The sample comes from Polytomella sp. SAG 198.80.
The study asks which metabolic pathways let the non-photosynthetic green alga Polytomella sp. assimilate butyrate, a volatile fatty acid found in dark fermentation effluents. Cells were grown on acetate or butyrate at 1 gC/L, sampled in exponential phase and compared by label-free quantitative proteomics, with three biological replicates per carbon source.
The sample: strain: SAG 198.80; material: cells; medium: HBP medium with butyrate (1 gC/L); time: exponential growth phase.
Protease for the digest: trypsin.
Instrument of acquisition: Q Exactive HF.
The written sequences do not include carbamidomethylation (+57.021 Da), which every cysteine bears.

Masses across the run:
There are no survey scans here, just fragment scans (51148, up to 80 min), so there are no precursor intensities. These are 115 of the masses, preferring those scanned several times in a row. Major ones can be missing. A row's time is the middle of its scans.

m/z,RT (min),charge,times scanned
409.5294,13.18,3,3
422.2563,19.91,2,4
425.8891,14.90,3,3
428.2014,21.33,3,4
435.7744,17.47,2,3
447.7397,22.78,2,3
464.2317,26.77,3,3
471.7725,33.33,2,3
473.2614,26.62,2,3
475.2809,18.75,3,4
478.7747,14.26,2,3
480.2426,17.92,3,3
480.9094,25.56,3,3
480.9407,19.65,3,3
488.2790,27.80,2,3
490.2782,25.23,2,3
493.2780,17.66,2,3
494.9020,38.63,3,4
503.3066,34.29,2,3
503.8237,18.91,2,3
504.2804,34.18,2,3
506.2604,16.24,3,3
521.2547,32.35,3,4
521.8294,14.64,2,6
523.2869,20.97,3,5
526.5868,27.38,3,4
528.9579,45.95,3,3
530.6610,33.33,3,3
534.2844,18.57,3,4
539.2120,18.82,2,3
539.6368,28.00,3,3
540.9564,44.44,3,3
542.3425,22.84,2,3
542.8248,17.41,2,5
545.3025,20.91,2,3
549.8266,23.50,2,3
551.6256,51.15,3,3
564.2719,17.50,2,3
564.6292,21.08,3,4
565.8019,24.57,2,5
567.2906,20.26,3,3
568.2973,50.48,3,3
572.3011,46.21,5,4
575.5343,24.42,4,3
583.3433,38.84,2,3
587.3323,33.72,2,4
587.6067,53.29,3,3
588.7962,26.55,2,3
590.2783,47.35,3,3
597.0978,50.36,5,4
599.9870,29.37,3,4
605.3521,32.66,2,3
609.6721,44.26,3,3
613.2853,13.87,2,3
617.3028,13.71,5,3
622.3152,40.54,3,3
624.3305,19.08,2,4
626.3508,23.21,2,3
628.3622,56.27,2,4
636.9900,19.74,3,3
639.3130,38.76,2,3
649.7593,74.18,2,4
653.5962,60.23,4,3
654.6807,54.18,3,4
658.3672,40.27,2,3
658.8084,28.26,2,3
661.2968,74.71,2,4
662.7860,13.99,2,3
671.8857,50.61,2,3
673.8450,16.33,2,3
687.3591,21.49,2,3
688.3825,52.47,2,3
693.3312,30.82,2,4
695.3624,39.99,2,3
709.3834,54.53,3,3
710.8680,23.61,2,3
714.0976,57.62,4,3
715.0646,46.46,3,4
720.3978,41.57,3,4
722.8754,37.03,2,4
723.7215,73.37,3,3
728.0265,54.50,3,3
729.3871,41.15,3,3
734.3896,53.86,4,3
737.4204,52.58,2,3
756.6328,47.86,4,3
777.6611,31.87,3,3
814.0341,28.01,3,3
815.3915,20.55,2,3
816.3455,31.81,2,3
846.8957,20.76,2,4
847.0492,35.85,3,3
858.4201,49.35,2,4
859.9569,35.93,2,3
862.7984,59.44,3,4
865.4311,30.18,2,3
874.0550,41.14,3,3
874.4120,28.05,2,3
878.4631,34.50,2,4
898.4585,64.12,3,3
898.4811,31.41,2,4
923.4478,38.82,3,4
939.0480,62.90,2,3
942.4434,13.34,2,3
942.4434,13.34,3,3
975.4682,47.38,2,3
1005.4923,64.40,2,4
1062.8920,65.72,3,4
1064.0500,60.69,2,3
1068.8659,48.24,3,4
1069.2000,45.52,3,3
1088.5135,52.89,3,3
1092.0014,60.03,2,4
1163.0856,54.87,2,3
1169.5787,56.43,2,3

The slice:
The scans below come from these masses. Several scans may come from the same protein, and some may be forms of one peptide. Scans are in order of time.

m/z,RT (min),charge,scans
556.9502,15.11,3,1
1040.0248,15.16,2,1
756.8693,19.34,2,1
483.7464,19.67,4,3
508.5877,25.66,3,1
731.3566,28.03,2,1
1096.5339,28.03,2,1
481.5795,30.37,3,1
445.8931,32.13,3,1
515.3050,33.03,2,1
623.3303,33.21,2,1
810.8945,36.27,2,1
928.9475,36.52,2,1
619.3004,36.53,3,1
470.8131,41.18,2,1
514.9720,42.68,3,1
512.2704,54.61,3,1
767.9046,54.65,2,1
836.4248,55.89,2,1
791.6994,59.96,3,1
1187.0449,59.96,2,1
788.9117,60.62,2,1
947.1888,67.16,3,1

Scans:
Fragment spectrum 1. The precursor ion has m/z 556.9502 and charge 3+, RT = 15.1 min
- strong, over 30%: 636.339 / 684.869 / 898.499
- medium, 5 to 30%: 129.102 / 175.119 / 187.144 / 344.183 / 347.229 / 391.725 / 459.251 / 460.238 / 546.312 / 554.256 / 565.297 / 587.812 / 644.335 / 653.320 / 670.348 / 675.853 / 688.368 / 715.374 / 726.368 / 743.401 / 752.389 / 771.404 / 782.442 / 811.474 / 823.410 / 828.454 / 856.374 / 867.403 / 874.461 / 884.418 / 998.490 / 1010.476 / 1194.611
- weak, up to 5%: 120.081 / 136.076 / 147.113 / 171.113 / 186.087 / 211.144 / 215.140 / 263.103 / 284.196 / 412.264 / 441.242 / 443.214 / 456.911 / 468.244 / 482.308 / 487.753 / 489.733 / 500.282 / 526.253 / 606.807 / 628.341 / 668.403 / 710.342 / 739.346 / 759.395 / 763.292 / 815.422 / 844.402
Assigned peaks: 175.119 y1, 186.087 b2, 456.911 y13+++, 487.753 y9++, 546.312 y5, 587.812 y11++, 636.339 y12++, 675.853 y13-H2O++, 684.869 y13++, 739.346 b15-NH3++
Peptide: NADPPSLIAEDGTGRR - fairly high, 90%
Protein: Uncharacterized protein (PPAR00522_LOCUS4017, A0A7S0US36, Polytomella parva)
Probable second peptide in the scan: RVGVEETPEV (2+, m/z 557.79): 344.183 y3, 412.264 b4, 670.348 b6, 771.404 b7

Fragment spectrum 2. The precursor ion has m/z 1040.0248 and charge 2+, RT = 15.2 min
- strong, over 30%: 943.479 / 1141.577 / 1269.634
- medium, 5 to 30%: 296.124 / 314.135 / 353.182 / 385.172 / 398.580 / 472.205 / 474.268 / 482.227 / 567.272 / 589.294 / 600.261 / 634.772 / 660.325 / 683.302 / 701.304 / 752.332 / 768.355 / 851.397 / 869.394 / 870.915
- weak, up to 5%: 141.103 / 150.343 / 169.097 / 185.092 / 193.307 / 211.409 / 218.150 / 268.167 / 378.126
Assigned peaks: 141.103 PA-CO internal, 169.097 PA internal, 185.092 PS internal, 218.150 y2, 268.167 b3, 296.124 PSE-H2O internal, 314.135 PSE internal, 353.182 PAPS internal, 385.172 APSE internal, 472.205 PSEAS internal, 474.268 y5, 567.272 PPSVAD internal, 589.294 y6, 660.325 y7, 870.915 y19++, 943.479 y10, 1141.577 y12, 1269.634 y14
Peptide: AVPAPSEASGATPPSVADNAAAK - fairly high, 85%
Protein: Uncharacterized protein (PPAR00522_LOCUS19898, A0A7S0YQZ0, Polytomella parva)

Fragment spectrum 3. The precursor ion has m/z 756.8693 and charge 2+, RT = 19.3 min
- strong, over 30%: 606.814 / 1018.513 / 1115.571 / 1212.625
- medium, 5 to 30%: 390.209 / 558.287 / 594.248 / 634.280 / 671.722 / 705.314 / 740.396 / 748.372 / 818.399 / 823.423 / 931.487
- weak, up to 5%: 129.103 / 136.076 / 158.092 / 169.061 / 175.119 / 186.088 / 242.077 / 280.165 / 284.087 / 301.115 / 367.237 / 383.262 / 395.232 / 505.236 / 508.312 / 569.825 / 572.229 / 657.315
Compared with scan 1, this peptide measures about 156.10 Da lighter. Recurring here: that scan's b2 and y1. Shifted by that mass, divided by the ion's charge: scan 1's y5 to 390.209 (y4 here), y12++ to 558.287 (y11++ here), y13++ to 606.814 (y12++ here).
Assigned peaks: 158.092 a2, 169.061 b2-NH3, 175.119 y1, 186.088 b2, 284.087 b3-NH3, 301.115 b3, 390.209 y4, 395.232 PPSL internal, 505.236 y5, 508.312 PPSLI internal, 558.287 y11++, 606.814 y12++, 634.280 y6, 705.314 y7, 818.399 y8, 931.487 y9, 1018.513 y10, 1115.571 y11, 1212.625 y12
Peptide: NADPPSLIAEDGTGR - high, 99%
Protein: Uncharacterized protein (PPAR00522_LOCUS4017, A0A7S0US36, Polytomella parva)

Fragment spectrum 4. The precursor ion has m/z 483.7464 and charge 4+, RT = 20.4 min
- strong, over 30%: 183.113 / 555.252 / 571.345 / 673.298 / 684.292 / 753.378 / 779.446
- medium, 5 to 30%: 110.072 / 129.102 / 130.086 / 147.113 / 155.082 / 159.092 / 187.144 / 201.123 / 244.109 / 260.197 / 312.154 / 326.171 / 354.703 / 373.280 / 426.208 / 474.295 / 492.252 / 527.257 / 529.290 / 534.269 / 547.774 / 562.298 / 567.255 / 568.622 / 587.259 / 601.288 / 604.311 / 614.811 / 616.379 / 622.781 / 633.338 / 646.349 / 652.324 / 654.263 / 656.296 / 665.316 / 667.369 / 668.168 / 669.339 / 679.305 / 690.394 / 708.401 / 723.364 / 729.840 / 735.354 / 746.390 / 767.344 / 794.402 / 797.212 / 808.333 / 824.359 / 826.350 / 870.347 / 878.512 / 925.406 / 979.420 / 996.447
Assigned peaks: nothing assigned
Peptide: unknown

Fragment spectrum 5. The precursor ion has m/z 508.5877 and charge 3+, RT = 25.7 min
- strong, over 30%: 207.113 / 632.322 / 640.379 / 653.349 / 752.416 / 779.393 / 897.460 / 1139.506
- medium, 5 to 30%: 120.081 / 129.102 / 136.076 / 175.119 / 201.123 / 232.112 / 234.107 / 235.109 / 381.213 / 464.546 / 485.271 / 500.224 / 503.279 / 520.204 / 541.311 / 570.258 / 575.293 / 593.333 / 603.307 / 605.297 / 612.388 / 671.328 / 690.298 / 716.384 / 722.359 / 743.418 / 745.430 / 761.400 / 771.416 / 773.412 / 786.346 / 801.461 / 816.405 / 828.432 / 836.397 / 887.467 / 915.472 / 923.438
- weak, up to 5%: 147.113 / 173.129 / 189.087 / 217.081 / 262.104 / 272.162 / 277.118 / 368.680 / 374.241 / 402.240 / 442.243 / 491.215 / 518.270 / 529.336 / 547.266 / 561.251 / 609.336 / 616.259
Assigned peaks: 120.081 immonium F, 129.102 y1-H2O, 147.113 y1, 272.162 b3, 381.213 y3, 518.270 y4, 561.251 y10-H2O++, 570.258 y10++, 575.293 y5, 722.359 y6, 836.397 y7, 923.438 y8, 1139.506 y10
Peptide: TGLISESNFGHFSK - high, 99%
Protein: Pseudouridine synthase I TruA alpha/beta domain-containing protein (PPAR00522_LOCUS16661, A0A7S0VCX1, Polytomella parva)

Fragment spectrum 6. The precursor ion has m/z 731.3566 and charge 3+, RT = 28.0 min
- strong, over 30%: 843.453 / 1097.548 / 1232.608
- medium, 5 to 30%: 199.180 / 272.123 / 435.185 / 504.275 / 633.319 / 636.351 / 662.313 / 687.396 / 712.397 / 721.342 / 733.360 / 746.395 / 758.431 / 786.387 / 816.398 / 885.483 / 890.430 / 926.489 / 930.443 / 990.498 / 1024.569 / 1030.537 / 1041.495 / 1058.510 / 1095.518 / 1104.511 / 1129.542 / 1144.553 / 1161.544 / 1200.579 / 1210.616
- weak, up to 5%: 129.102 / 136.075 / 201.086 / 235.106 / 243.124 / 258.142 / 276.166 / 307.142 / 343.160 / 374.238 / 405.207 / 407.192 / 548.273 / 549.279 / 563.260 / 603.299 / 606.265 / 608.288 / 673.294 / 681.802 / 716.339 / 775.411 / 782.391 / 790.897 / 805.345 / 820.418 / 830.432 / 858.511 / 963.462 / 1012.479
Assigned peaks: 136.075 immonium Y, 201.086 b2, 272.123 b3, 276.166 y2, 405.207 y3, 407.192 a4, 435.185 b4, 504.275 y4, 548.273 b5, 633.319 y5, 746.395 y6, 843.453 y7, 926.489 y8-CH4SO, 990.498 y8, 1097.548 y10-CH4SO, 1161.544 y10
Peptide: AEAYIAGQNLGNM[+15.9949]PIEVETR - high, 99%
Protein: Nicotinate-nucleotide pyrophosphorylase [carboxylating] (PPAR00522_LOCUS2048, A0A7S0USH4, Polytomella parva)

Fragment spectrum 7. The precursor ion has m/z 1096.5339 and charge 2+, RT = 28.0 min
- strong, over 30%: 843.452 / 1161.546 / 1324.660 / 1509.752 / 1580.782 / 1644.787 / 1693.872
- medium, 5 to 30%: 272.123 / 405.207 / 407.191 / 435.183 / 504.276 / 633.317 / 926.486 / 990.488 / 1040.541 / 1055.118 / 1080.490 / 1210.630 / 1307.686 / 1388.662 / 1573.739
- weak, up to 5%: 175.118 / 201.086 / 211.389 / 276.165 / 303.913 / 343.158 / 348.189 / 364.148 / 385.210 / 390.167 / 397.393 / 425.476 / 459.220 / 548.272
Same neutral mass as scan 6, at another charge and at about the same time. The peaks in common include scan 6's b5, y2, y3, y4, y5, y7, y8 and y10.
Assigned peaks: 175.118 y1, 201.086 b2, 272.123 b3, 276.165 y2, 348.189 AYI internal, 364.148 EAY internal, 405.207 y3, 407.191 a4, 435.183 b4, 504.276 y4, 548.272 b5, 633.317 y5, 843.452 y7, 926.486 y8-CH4SO, 990.488 y8, 1161.546 y10, 1210.630 y11-CH4SO, 1509.752 y14-CH4SO, 1644.787 y15, 1693.872 y16-CH4SO
Peptide: AEAYIAGQNLGNM[+15.9949]PIEVETR - high, 99%
Protein: Nicotinate-nucleotide pyrophosphorylase [carboxylating] (PPAR00522_LOCUS2048, A0A7S0USH4, Polytomella parva)

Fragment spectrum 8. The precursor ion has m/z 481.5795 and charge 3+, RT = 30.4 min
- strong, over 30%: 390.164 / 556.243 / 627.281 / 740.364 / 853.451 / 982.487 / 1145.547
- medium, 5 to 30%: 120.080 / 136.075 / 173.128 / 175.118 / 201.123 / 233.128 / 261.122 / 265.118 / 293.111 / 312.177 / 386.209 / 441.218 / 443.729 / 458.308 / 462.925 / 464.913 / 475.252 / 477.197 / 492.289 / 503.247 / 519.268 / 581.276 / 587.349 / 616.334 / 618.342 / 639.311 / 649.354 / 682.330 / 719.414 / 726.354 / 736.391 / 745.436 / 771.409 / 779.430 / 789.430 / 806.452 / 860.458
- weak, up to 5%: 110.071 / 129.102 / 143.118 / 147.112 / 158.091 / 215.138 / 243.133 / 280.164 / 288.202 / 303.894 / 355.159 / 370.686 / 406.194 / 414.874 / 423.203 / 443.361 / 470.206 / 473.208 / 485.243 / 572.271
Assigned peaks: 110.071 immonium H, 136.075 immonium Y, 158.091 y1-NH3, 173.128 a2, 175.118 y1, 201.123 b2, 215.138 EI-CO internal, 233.128 PY-CO internal, 243.133 EI internal, 261.122 PY internal, 265.118 YE-CO internal, 280.164 b3-H2O, 293.111 YE internal, 312.177 y2, 370.686 y6++, 390.164 PYE internal, 406.194 YEI internal, 414.874 y10+++, 423.203 y3-H2O, 441.218 y3, 477.197 SPYE internal, 503.247 PYEI internal, 556.243 y4, 572.271 b5-H2O, 616.334 PYEIL internal, 627.281 y5, 740.364 y6, 853.451 y7, 982.487 y8, 1145.547 y9
Peptide: LSPYEILADEHR - high, 99%
Protein: Uncharacterized protein (PPAR00522_LOCUS4017, A0A7S0US36, Polytomella parva)

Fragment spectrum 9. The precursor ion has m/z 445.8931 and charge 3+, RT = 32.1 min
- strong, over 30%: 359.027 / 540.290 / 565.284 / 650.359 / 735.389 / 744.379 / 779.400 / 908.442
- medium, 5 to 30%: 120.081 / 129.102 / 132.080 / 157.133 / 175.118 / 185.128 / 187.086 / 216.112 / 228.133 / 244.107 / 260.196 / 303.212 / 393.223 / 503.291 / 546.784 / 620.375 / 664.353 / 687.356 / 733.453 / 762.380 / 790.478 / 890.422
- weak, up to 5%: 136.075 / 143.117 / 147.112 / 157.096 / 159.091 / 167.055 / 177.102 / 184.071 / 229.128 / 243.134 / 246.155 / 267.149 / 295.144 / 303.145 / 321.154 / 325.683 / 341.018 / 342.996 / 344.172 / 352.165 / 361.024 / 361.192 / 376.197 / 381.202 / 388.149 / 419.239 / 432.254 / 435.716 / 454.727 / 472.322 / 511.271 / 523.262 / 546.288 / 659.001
Assigned peaks: 120.081 immonium F, 157.133 AL-CO internal, 159.091 immonium W, 175.118 y1, 185.128 AL internal, 216.112 a2, 243.134 LE internal, 244.107 b2, 303.212 y2, 325.683 y5++, 381.202 y6-H2O++, 432.254 y3, 454.727 y7++, 503.291 y4, 511.271 y8++, 546.784 y9++, 650.359 y5, 762.380 y6-NH3, 779.400 y6, 908.442 y7
Peptide: GWALEEFAEKR - high, 99%
Protein: Uncharacterized protein (PPAR00522_LOCUS4017, A0A7S0US36, Polytomella parva)

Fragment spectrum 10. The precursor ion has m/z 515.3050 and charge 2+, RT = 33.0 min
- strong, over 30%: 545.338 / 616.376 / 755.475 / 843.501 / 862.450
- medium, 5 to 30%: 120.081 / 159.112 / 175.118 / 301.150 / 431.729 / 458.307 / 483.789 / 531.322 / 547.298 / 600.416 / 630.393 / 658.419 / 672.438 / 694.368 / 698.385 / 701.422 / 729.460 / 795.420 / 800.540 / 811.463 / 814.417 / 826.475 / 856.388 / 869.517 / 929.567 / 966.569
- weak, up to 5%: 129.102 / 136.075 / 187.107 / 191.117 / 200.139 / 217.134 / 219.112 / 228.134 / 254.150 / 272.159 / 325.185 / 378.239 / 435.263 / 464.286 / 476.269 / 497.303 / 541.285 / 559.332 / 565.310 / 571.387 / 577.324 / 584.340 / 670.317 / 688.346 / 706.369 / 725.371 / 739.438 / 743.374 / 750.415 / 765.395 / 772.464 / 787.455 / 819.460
Assigned peaks: 159.112 a2, 175.118 y1, 187.107 b2, 200.139 NL-CO internal, 228.134 NL internal, 254.150 LAS-H2O internal, 272.159 LAS internal, 301.150 b3, 458.307 y4, 545.338 y5, 616.376 y6, 729.460 y7, 826.475 y8-NH3, 843.501 y8
Peptide: SVNLASLVAR - high, 99%
Protein: Uncharacterized protein (PPAR00522_LOCUS19898, A0A7S0YQZ0, Polytomella parva)

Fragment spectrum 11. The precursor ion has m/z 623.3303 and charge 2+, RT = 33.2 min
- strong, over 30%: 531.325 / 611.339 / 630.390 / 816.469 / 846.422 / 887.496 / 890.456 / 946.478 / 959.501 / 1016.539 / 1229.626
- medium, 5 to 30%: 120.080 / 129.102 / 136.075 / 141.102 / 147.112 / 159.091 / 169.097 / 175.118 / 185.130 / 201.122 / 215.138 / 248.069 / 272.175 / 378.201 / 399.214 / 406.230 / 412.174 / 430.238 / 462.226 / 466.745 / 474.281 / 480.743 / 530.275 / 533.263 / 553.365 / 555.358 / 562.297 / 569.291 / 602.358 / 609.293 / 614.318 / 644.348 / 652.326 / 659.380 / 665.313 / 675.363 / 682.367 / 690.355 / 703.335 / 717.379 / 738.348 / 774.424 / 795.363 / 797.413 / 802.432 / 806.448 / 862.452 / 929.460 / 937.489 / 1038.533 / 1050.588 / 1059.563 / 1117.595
Assigned peaks: 159.091 immonium W, 175.118 y1, 531.325 y5, 630.390 y6, 816.469 y7, 1016.539 y9, 1117.595 y10
Peptide: QTEAWVTALAR - fairly high, 90%
Protein: Signal recognition particle subunit SRP68 (PPAR00522_LOCUS10380, A0A7S0V0H2, Polytomella parva)

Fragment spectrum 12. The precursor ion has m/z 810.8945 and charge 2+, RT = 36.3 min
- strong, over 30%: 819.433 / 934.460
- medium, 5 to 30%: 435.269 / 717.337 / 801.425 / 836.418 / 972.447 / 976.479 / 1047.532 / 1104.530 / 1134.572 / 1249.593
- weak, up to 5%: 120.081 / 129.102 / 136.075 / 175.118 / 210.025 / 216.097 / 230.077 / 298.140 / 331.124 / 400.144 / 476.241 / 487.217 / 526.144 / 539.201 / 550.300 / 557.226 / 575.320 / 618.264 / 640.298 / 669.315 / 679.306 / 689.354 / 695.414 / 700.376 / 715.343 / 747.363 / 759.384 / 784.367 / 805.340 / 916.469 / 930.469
Assigned peaks: 120.081 immonium F, 129.102 a2, 175.118 y1, 216.097 TN internal, 230.077 ND internal, 331.124 TND internal, 435.269 y3, 487.217 b5, 550.300 y4, 557.226 b6-NH3, 669.315 b7-H2O, 801.425 y7-H2O, 819.433 y7, 934.460 y8, 1047.532 y9, 1134.572 y10, 1249.593 y11
Peptide: GVTNDSIDPTADFLR - high, 99%
Protein: RNA 3'-terminal phosphate cyclase domain-containing protein (PPAR00522_LOCUS13818, A0A7S0VAL6, Polytomella parva)

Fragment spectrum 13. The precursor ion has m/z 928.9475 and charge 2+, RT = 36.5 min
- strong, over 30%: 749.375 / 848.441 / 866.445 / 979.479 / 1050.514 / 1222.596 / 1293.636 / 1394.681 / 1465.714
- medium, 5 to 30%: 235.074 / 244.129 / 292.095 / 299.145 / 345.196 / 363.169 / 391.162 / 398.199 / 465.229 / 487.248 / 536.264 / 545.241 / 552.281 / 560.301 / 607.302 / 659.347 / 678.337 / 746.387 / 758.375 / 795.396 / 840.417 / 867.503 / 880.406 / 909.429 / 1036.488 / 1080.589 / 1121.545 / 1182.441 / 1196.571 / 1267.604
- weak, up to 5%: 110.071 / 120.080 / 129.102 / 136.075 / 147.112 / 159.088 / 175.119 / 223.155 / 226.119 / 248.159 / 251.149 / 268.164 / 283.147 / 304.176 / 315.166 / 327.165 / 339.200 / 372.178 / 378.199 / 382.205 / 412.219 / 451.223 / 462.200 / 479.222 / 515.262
Assigned peaks: 129.102 y1-H2O, 147.112 y1, 226.119 SGV-H2O internal, 235.074 b2, 244.129 SGV internal, 292.095 b3, 315.166 SGVA internal, 327.165 b4-CH4SO, 363.169 a4, 378.199 y4, 391.162 b4, 398.199 b5-CH4SO, 462.200 b5, 465.229 y5, 536.264 y6, 545.241 b6-H2O, 552.281 y13-H2O++, 607.302 y7, 678.337 y8, 749.375 y9, 848.441 y10, 979.479 y11, 1050.514 y12, 1121.545 y13, 1222.596 y14, 1293.636 y15, 1394.681 y16, 1465.714 y17
Peptide: M[+15.9949]SGVATATAAMVAAAASSGSK picked at isotope +1 - high, 99%
Protein: Nicotinate-nucleotide pyrophosphorylase [carboxylating] (PPAR00522_LOCUS2048, A0A7S0USH4, Polytomella parva)

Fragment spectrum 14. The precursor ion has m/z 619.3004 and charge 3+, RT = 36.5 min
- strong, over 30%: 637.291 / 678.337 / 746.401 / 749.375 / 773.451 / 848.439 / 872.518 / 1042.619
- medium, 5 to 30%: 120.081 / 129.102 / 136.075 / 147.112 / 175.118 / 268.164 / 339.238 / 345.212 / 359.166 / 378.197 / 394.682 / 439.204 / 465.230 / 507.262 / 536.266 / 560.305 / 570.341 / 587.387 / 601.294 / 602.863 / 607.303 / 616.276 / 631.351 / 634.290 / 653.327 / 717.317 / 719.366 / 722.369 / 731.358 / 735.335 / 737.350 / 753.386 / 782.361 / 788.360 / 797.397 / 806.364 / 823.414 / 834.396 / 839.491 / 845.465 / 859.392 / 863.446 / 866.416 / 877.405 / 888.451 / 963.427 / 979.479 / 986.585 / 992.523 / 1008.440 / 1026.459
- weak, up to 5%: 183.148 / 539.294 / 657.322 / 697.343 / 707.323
Assigned peaks: 129.102 y1-H2O, 147.112 y1, 378.197 y4, 465.230 y5, 536.266 y6, 607.303 y7, 616.276 b7-H2O, 634.290 b7, 678.337 y8, 717.317 b8-H2O, 731.358 y9-H2O, 735.335 b8, 749.375 y9, 788.360 b9-H2O, 806.364 b9, 848.439 y10, 859.392 b10-H2O, 877.405 b10, 979.479 y11, 1008.440 b11
Peptide: M[+15.9949]SGVATATAAMVAAAASSGSK - high, 99%
Protein: Nicotinate-nucleotide pyrophosphorylase [carboxylating] (PPAR00522_LOCUS2048, A0A7S0USH4, Polytomella parva)
Probable second peptide in the scan: HLAEADIIFVSVNTPTK (3+, m/z 619.00): 345.212 y3, 560.305 y5, 637.291 b6, 746.401 y7, 845.465 y8

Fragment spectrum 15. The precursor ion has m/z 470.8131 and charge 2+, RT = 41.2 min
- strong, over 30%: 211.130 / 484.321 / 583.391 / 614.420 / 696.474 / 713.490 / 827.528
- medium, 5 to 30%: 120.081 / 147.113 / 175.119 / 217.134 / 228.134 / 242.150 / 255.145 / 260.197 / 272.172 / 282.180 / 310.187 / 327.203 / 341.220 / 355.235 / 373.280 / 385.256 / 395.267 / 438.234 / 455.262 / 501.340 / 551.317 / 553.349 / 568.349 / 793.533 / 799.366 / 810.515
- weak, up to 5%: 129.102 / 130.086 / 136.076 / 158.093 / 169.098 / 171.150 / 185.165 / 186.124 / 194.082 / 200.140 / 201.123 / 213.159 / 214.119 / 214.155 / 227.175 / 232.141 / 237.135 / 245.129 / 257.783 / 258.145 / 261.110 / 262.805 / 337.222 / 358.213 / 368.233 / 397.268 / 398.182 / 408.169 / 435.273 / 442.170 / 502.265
Assigned peaks: 129.102 y1-H2O, 130.086 y1-NH3, 147.113 y1, 185.165 VL-CO internal, 186.124 NV-CO internal, 200.140 a2, 213.159 VL internal, 214.119 NV internal, 214.155 LQ-CO internal, 227.175 II internal, 228.134 b2, 242.150 LQ internal, 260.197 y2, 327.203 b3, 341.220 VLQ internal, 355.235 LQI internal, 373.280 y3, 455.262 NVLQ internal, 501.340 y4, 551.317 b5-NH3, 568.349 b5, 614.420 y5, 713.490 y6, 810.515 y7-NH3, 827.528 y7
Peptide: LNVLQIIK - high, 99%
Protein: Signal recognition particle subunit SRP68 (PPAR00522_LOCUS10380, A0A7S0V0H2, Polytomella parva)
Probable second peptide in the scan: FPLVVLPR (2+, m/z 470.80): 175.119 y1, 245.129 b2, 272.172 y2, 358.213 b3, 385.256 y3, 484.321 y4, 583.391 y5, 696.474 y6, 793.533 y7

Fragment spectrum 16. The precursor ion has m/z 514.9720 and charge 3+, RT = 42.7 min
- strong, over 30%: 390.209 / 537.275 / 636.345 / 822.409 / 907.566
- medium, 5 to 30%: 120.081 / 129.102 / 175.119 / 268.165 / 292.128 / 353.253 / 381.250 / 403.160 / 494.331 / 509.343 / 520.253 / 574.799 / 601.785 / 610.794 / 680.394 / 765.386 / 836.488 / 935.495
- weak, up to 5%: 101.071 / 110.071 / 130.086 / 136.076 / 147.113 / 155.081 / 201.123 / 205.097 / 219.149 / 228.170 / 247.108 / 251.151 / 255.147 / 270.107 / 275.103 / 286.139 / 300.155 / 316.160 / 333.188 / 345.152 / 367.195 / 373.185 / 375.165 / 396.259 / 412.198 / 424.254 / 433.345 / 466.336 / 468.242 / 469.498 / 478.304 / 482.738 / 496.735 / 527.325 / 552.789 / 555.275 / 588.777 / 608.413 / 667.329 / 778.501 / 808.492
Assigned peaks: 120.081 immonium F, 155.081 PG internal, 175.119 y1, 205.097 FG internal, 228.170 b2, 268.165 PGL internal, 286.139 GEV internal, 292.128 FGS internal, 300.155 LGE internal, 316.160 y3-NH3, 333.188 y3, 373.185 y4-NH3, 381.250 b8-NH3++, 390.209 y4, 396.259 KPGL internal, 478.304 b5-NH3, 494.331 PGLIL internal, 520.253 y5-NH3, 537.275 y5, 608.413 b6, 636.345 y6, 765.386 y7, 822.409 y8, 907.566 b9, 935.495 y9
Peptide: VKPGLILGEVFGSAR - high, 99%
Protein: Nicotinate-nucleotide pyrophosphorylase [carboxylating] (PPAR00522_LOCUS2048, A0A7S0USH4, Polytomella parva)

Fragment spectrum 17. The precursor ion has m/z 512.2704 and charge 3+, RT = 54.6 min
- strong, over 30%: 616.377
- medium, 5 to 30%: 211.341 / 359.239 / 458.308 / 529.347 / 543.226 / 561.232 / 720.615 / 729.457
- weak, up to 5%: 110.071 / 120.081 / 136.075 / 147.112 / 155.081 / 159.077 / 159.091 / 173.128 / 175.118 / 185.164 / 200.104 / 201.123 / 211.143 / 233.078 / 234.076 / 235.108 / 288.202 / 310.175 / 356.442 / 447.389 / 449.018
Assigned peaks: 120.081 immonium F, 159.077 SA internal, 159.091 immonium W, 173.128 IS-CO internal, 175.118 y1, 200.104 b3, 201.123 IS internal, 288.202 y2, 359.239 y3, 458.308 y4, 529.347 y5, 616.377 y6, 729.457 y7
Peptide: GAAEFGSWISAVALR - high, 99%
Protein: Uncharacterized protein (PPAR00522_LOCUS4017, A0A7S0US36, Polytomella parva)

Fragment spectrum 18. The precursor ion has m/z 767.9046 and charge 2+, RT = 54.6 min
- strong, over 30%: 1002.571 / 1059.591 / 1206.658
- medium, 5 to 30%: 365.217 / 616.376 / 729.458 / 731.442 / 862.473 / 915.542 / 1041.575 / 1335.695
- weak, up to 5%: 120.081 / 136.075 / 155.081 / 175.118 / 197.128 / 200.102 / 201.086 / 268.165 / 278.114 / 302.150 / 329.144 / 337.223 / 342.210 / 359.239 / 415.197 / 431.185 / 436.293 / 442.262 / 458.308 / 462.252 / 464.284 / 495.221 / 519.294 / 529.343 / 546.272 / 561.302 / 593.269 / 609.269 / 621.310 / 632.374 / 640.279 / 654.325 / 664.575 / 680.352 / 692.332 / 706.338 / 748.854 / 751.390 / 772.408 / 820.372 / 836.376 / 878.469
The same neutral mass as scan 17, in a different charge state and at about the same time. Shared peaks include scan 17's b3, y1, y3, y4, y5, y6 and y7.
Assigned peaks: 120.081 immonium F, 175.118 y1, 200.102 b3, 201.086 AE internal, 329.144 b4, 342.210 y3-NH3, 359.239 y3, 458.308 y4, 529.343 y5, 616.376 y6, 729.458 y7, 915.542 y8, 1002.571 y9, 1041.575 y10-H2O, 1059.591 y10, 1206.658 y11, 1335.695 y12
Peptide: GAAEFGSWISAVALR - high, 99%
Protein: Uncharacterized protein (PPAR00522_LOCUS4017, A0A7S0US36, Polytomella parva)
Probable second peptide in the scan: VPPAVPGIM[+15.9949]FLSGGQSEMEATLNLNSM[+15.9949]NK (4+, m/z 766.88): 197.128 b2, 365.217 b4, 464.284 b5, 495.221 y4, 731.442 b8

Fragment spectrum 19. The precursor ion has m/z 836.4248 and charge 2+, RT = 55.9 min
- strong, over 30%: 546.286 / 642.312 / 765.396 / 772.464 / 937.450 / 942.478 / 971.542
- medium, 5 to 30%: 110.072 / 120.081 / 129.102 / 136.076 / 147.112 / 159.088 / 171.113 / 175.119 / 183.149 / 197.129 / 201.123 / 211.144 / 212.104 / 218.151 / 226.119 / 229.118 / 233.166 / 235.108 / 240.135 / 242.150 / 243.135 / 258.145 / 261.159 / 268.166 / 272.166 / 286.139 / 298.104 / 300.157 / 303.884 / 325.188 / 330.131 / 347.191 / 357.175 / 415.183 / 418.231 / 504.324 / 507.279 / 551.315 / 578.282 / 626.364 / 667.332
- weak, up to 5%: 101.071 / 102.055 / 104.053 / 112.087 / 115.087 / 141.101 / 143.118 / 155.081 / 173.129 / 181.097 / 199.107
Assigned peaks: 102.055 immonium E, 129.102 y1-H2O, 147.112 y1, 201.123 y2-NH3, 218.151 y2, 242.150 LGA internal, 258.145 a3, 286.139 b3, 300.157 VEA internal, 347.191 y3, 357.175 ADVA internal, 415.183 b4, 418.231 y4, 546.286 y6, 772.464 y8
Peptide: ADVEADVAEILGAAEAK - high, 99%
Protein: Uncharacterized protein (PPAR00522_LOCUS9737, A0A7S0YJA0, Polytomella parva)

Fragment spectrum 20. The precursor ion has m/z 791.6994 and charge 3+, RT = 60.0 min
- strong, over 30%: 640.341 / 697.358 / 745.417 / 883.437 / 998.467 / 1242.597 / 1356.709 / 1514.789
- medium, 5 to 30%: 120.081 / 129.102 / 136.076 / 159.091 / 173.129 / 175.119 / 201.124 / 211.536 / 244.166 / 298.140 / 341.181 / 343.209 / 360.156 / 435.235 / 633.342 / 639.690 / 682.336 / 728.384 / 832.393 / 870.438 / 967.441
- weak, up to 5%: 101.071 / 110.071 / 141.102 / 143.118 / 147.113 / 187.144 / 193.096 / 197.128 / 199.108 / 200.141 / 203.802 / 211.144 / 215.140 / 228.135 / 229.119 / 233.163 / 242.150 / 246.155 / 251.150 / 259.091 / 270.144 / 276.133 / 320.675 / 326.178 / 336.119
Assigned peaks: 120.081 immonium F, 159.091 immonium W, 175.119 y1, 233.163 a2, 246.155 y2, 298.140 PAE internal, 320.675 y6++, 326.178 y3-NH3, 343.209 y3, 360.156 PFD internal, 640.341 y6, 697.358 y7, 883.437 y8, 998.467 y9, 1242.597 y11
Peptide: FLGTFDFSSEPFDWGPAEPAR - fairly high, 90%
Protein: Isoamylase-type starch debranching enzyme (A6XGT0, Polytomella parva)

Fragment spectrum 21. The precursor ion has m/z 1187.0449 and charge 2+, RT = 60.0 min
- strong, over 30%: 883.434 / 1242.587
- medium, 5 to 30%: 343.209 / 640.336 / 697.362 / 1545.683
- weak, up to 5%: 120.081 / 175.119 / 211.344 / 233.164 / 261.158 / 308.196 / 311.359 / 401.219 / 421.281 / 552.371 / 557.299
The same neutral mass as scan 20, in a different charge state and at about the same time. Shared peaks include that scan's y1, y3, y6, y7, y8 and y11.
Assigned peaks: 120.081 immonium F, 175.119 y1, 233.164 a2, 261.158 b2, 343.209 y3, 401.219 b4-H2O, 640.336 y6, 697.362 y7, 883.434 y8, 1242.587 y11, 1545.683 y14
Peptide: FLGTFDFSSEPFDWGPAEPAR - fairly high, 90%
Protein: Isoamylase-type starch debranching enzyme (A6XGT0, Polytomella parva)

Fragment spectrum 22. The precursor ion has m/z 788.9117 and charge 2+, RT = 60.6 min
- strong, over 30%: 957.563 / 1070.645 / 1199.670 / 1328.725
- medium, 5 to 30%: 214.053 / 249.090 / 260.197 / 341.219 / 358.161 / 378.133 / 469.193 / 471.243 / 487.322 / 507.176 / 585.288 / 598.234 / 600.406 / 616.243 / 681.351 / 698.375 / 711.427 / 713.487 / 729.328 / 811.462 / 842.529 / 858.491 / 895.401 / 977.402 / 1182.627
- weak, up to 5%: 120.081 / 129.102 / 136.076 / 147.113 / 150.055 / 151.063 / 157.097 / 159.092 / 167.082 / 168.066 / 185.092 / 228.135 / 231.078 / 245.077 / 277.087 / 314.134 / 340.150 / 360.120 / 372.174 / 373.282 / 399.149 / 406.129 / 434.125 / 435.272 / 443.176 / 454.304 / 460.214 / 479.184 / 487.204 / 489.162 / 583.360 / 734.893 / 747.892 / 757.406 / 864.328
Assigned peaks: 129.102 y1-H2O, 147.113 y1, 185.092 b2-CH4SO, 228.135 LN internal, 231.078 b2-H2O, 245.077 DE internal, 249.090 b2, 260.197 y2, 277.087 M[+15.9949]E internal, 314.134 b3-CH4SO, 340.150 ELD-H2O internal, 341.219 ILN internal, 358.161 ELD internal, 360.120 b3-H2O, 372.174 EEL internal, 373.282 y3, 378.133 b3, 406.129 M[+15.9949]EE internal, 443.176 b4-CH4SO, 454.304 ILNI internal, 471.243 LDEI internal, 487.204 EELD internal, 487.322 y4, 489.162 b4-H2O, 507.176 b4, 600.406 y5, 713.487 y6, 842.529 y7, 864.328 b7, 957.563 y8, 977.402 b8, 1070.645 y9, 1199.670 y10, 1328.725 y11
Peptide: TM[+15.9949]EELDEILNILK - high, 99%
Protein: Nicotinate-nucleotide pyrophosphorylase [carboxylating] (PPAR00522_LOCUS2048, A0A7S0USH4, Polytomella parva)

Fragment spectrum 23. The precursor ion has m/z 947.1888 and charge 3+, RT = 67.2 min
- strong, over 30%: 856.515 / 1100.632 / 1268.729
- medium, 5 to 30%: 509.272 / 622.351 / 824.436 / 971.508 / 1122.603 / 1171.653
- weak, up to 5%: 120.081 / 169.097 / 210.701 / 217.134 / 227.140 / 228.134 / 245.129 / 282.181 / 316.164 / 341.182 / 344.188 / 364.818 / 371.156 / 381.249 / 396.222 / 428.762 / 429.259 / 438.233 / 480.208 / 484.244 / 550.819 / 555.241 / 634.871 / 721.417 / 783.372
Assigned peaks: 120.081 immonium F, 169.097 PA internal, 217.134 FP-CO internal, 227.140 b2, 228.134 IN internal, 245.129 FP internal, 282.181 PAL internal, 316.164 FPA internal, 341.182 b3, 371.156 PGES internal, 381.249 PALV internal, 396.222 INPA internal, 428.762 y8++, 438.233 b4, 509.272 b5, 550.819 y10++, 622.351 b6, 634.871 y12++, 721.417 b7, 856.515 y8, 1100.632 y10, 1171.653 y11, 1268.729 y12
Peptide: [+42.0106]-AINPALVTTGTTELFPAPFPGESILLK - fairly high, 90%
Protein: GRAM domain-containing protein (PPAR00522_LOCUS7185, A0A7S0YDN0, Polytomella parva)

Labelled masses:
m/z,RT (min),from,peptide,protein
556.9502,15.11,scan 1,NADPPSLIAEDGTGRR,Uncharacterized protein (A0A7S0US36)
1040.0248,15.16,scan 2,AVPAPSEASGATPPSVADNAAAK,Uncharacterized protein (A0A7S0YQZ0)
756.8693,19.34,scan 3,NADPPSLIAEDGTGR,Uncharacterized protein (A0A7S0US36)
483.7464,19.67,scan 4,not assigned,-
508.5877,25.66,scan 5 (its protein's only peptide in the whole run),TGLISESNFGHFSK,Pseudouridine synthase I TruA alpha/beta domain-containing protein (A0A7S0VCX1) (rests on one peptide)
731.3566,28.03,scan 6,AEAYIAGQNLGNM[+15.9949]PIEVETR,Nicotinate-nucleotide pyrophosphorylase [carboxylating] (A0A7S0USH4)
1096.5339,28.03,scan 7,AEAYIAGQNLGNM[+15.9949]PIEVETR,Nicotinate-nucleotide pyrophosphorylase [carboxylating] (A0A7S0USH4)
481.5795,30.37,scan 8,LSPYEILADEHR,Uncharacterized protein (A0A7S0US36)
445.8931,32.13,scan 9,GWALEEFAEKR,Uncharacterized protein (A0A7S0US36)
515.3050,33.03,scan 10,SVNLASLVAR,Uncharacterized protein (A0A7S0YQZ0)
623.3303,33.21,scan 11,QTEAWVTALAR,Signal recognition particle subunit SRP68 (A0A7S0V0H2)
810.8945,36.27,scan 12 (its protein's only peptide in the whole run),GVTNDSIDPTADFLR,RNA 3'-terminal phosphate cyclase domain-containing protein (A0A7S0VAL6) (rests on one peptide)
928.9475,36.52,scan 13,M[+15.9949]SGVATATAAMVAAAASSGSK picked at isotope +1,Nicotinate-nucleotide pyrophosphorylase [carboxylating] (A0A7S0USH4)
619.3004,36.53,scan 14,M[+15.9949]SGVATATAAMVAAAASSGSK,Nicotinate-nucleotide pyrophosphorylase [carboxylating] (A0A7S0USH4)
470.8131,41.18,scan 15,LNVLQIIK,Signal recognition particle subunit SRP68 (A0A7S0V0H2)
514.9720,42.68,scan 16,VKPGLILGEVFGSAR,Nicotinate-nucleotide pyrophosphorylase [carboxylating] (A0A7S0USH4)
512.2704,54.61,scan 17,GAAEFGSWISAVALR,Uncharacterized protein (A0A7S0US36)
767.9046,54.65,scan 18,GAAEFGSWISAVALR,Uncharacterized protein (A0A7S0US36)
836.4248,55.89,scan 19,ADVEADVAEILGAAEAK,Uncharacterized protein (A0A7S0YJA0)
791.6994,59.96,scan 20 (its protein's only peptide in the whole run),FLGTFDFSSEPFDWGPAEPAR,Isoamylase-type starch debranching enzyme (A6XGT0) (rests on one peptide)
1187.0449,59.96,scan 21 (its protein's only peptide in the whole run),FLGTFDFSSEPFDWGPAEPAR,Isoamylase-type starch debranching enzyme (A6XGT0) (rests on one peptide)
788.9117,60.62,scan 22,TM[+15.9949]EELDEILNILK,Nicotinate-nucleotide pyrophosphorylase [carboxylating] (A0A7S0USH4)
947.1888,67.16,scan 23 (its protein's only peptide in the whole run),[+42.0106]-AINPALVTTGTTELFPAPFPGESILLK,GRAM domain-containing protein (A0A7S0YDN0) (rests on one peptide)

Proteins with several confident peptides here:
- Scans 1, 3, 8, 9, 17 and 18: 5 peptides of Uncharacterized protein (PPAR00522_LOCUS4017, A0A7S0US36, Polytomella parva). These scans cover residues 39-53, 67-94 and 163-173 of its 313 residues.
- Scans 2 and 10: 2 peptides of Uncharacterized protein (PPAR00522_LOCUS19898, A0A7S0YQZ0, Polytomella parva). These scans cover residues 381-390 and 395-417 of its 506 residues.
- Scans 6, 7, 13, 14, 16 and 22: 4 peptides of Nicotinate-nucleotide pyrophosphorylase [carboxylating] (PPAR00522_LOCUS2048, A0A7S0USH4, Polytomella parva). These scans cover residues 89-103, 119-139 and 196-228 of its 322 residues.
- Scans 11 and 15: 2 peptides of Signal recognition particle subunit SRP68 (PPAR00522_LOCUS10380, A0A7S0V0H2, Polytomella parva). These scans cover residues 19-26 and 194-204 of its 283 residues.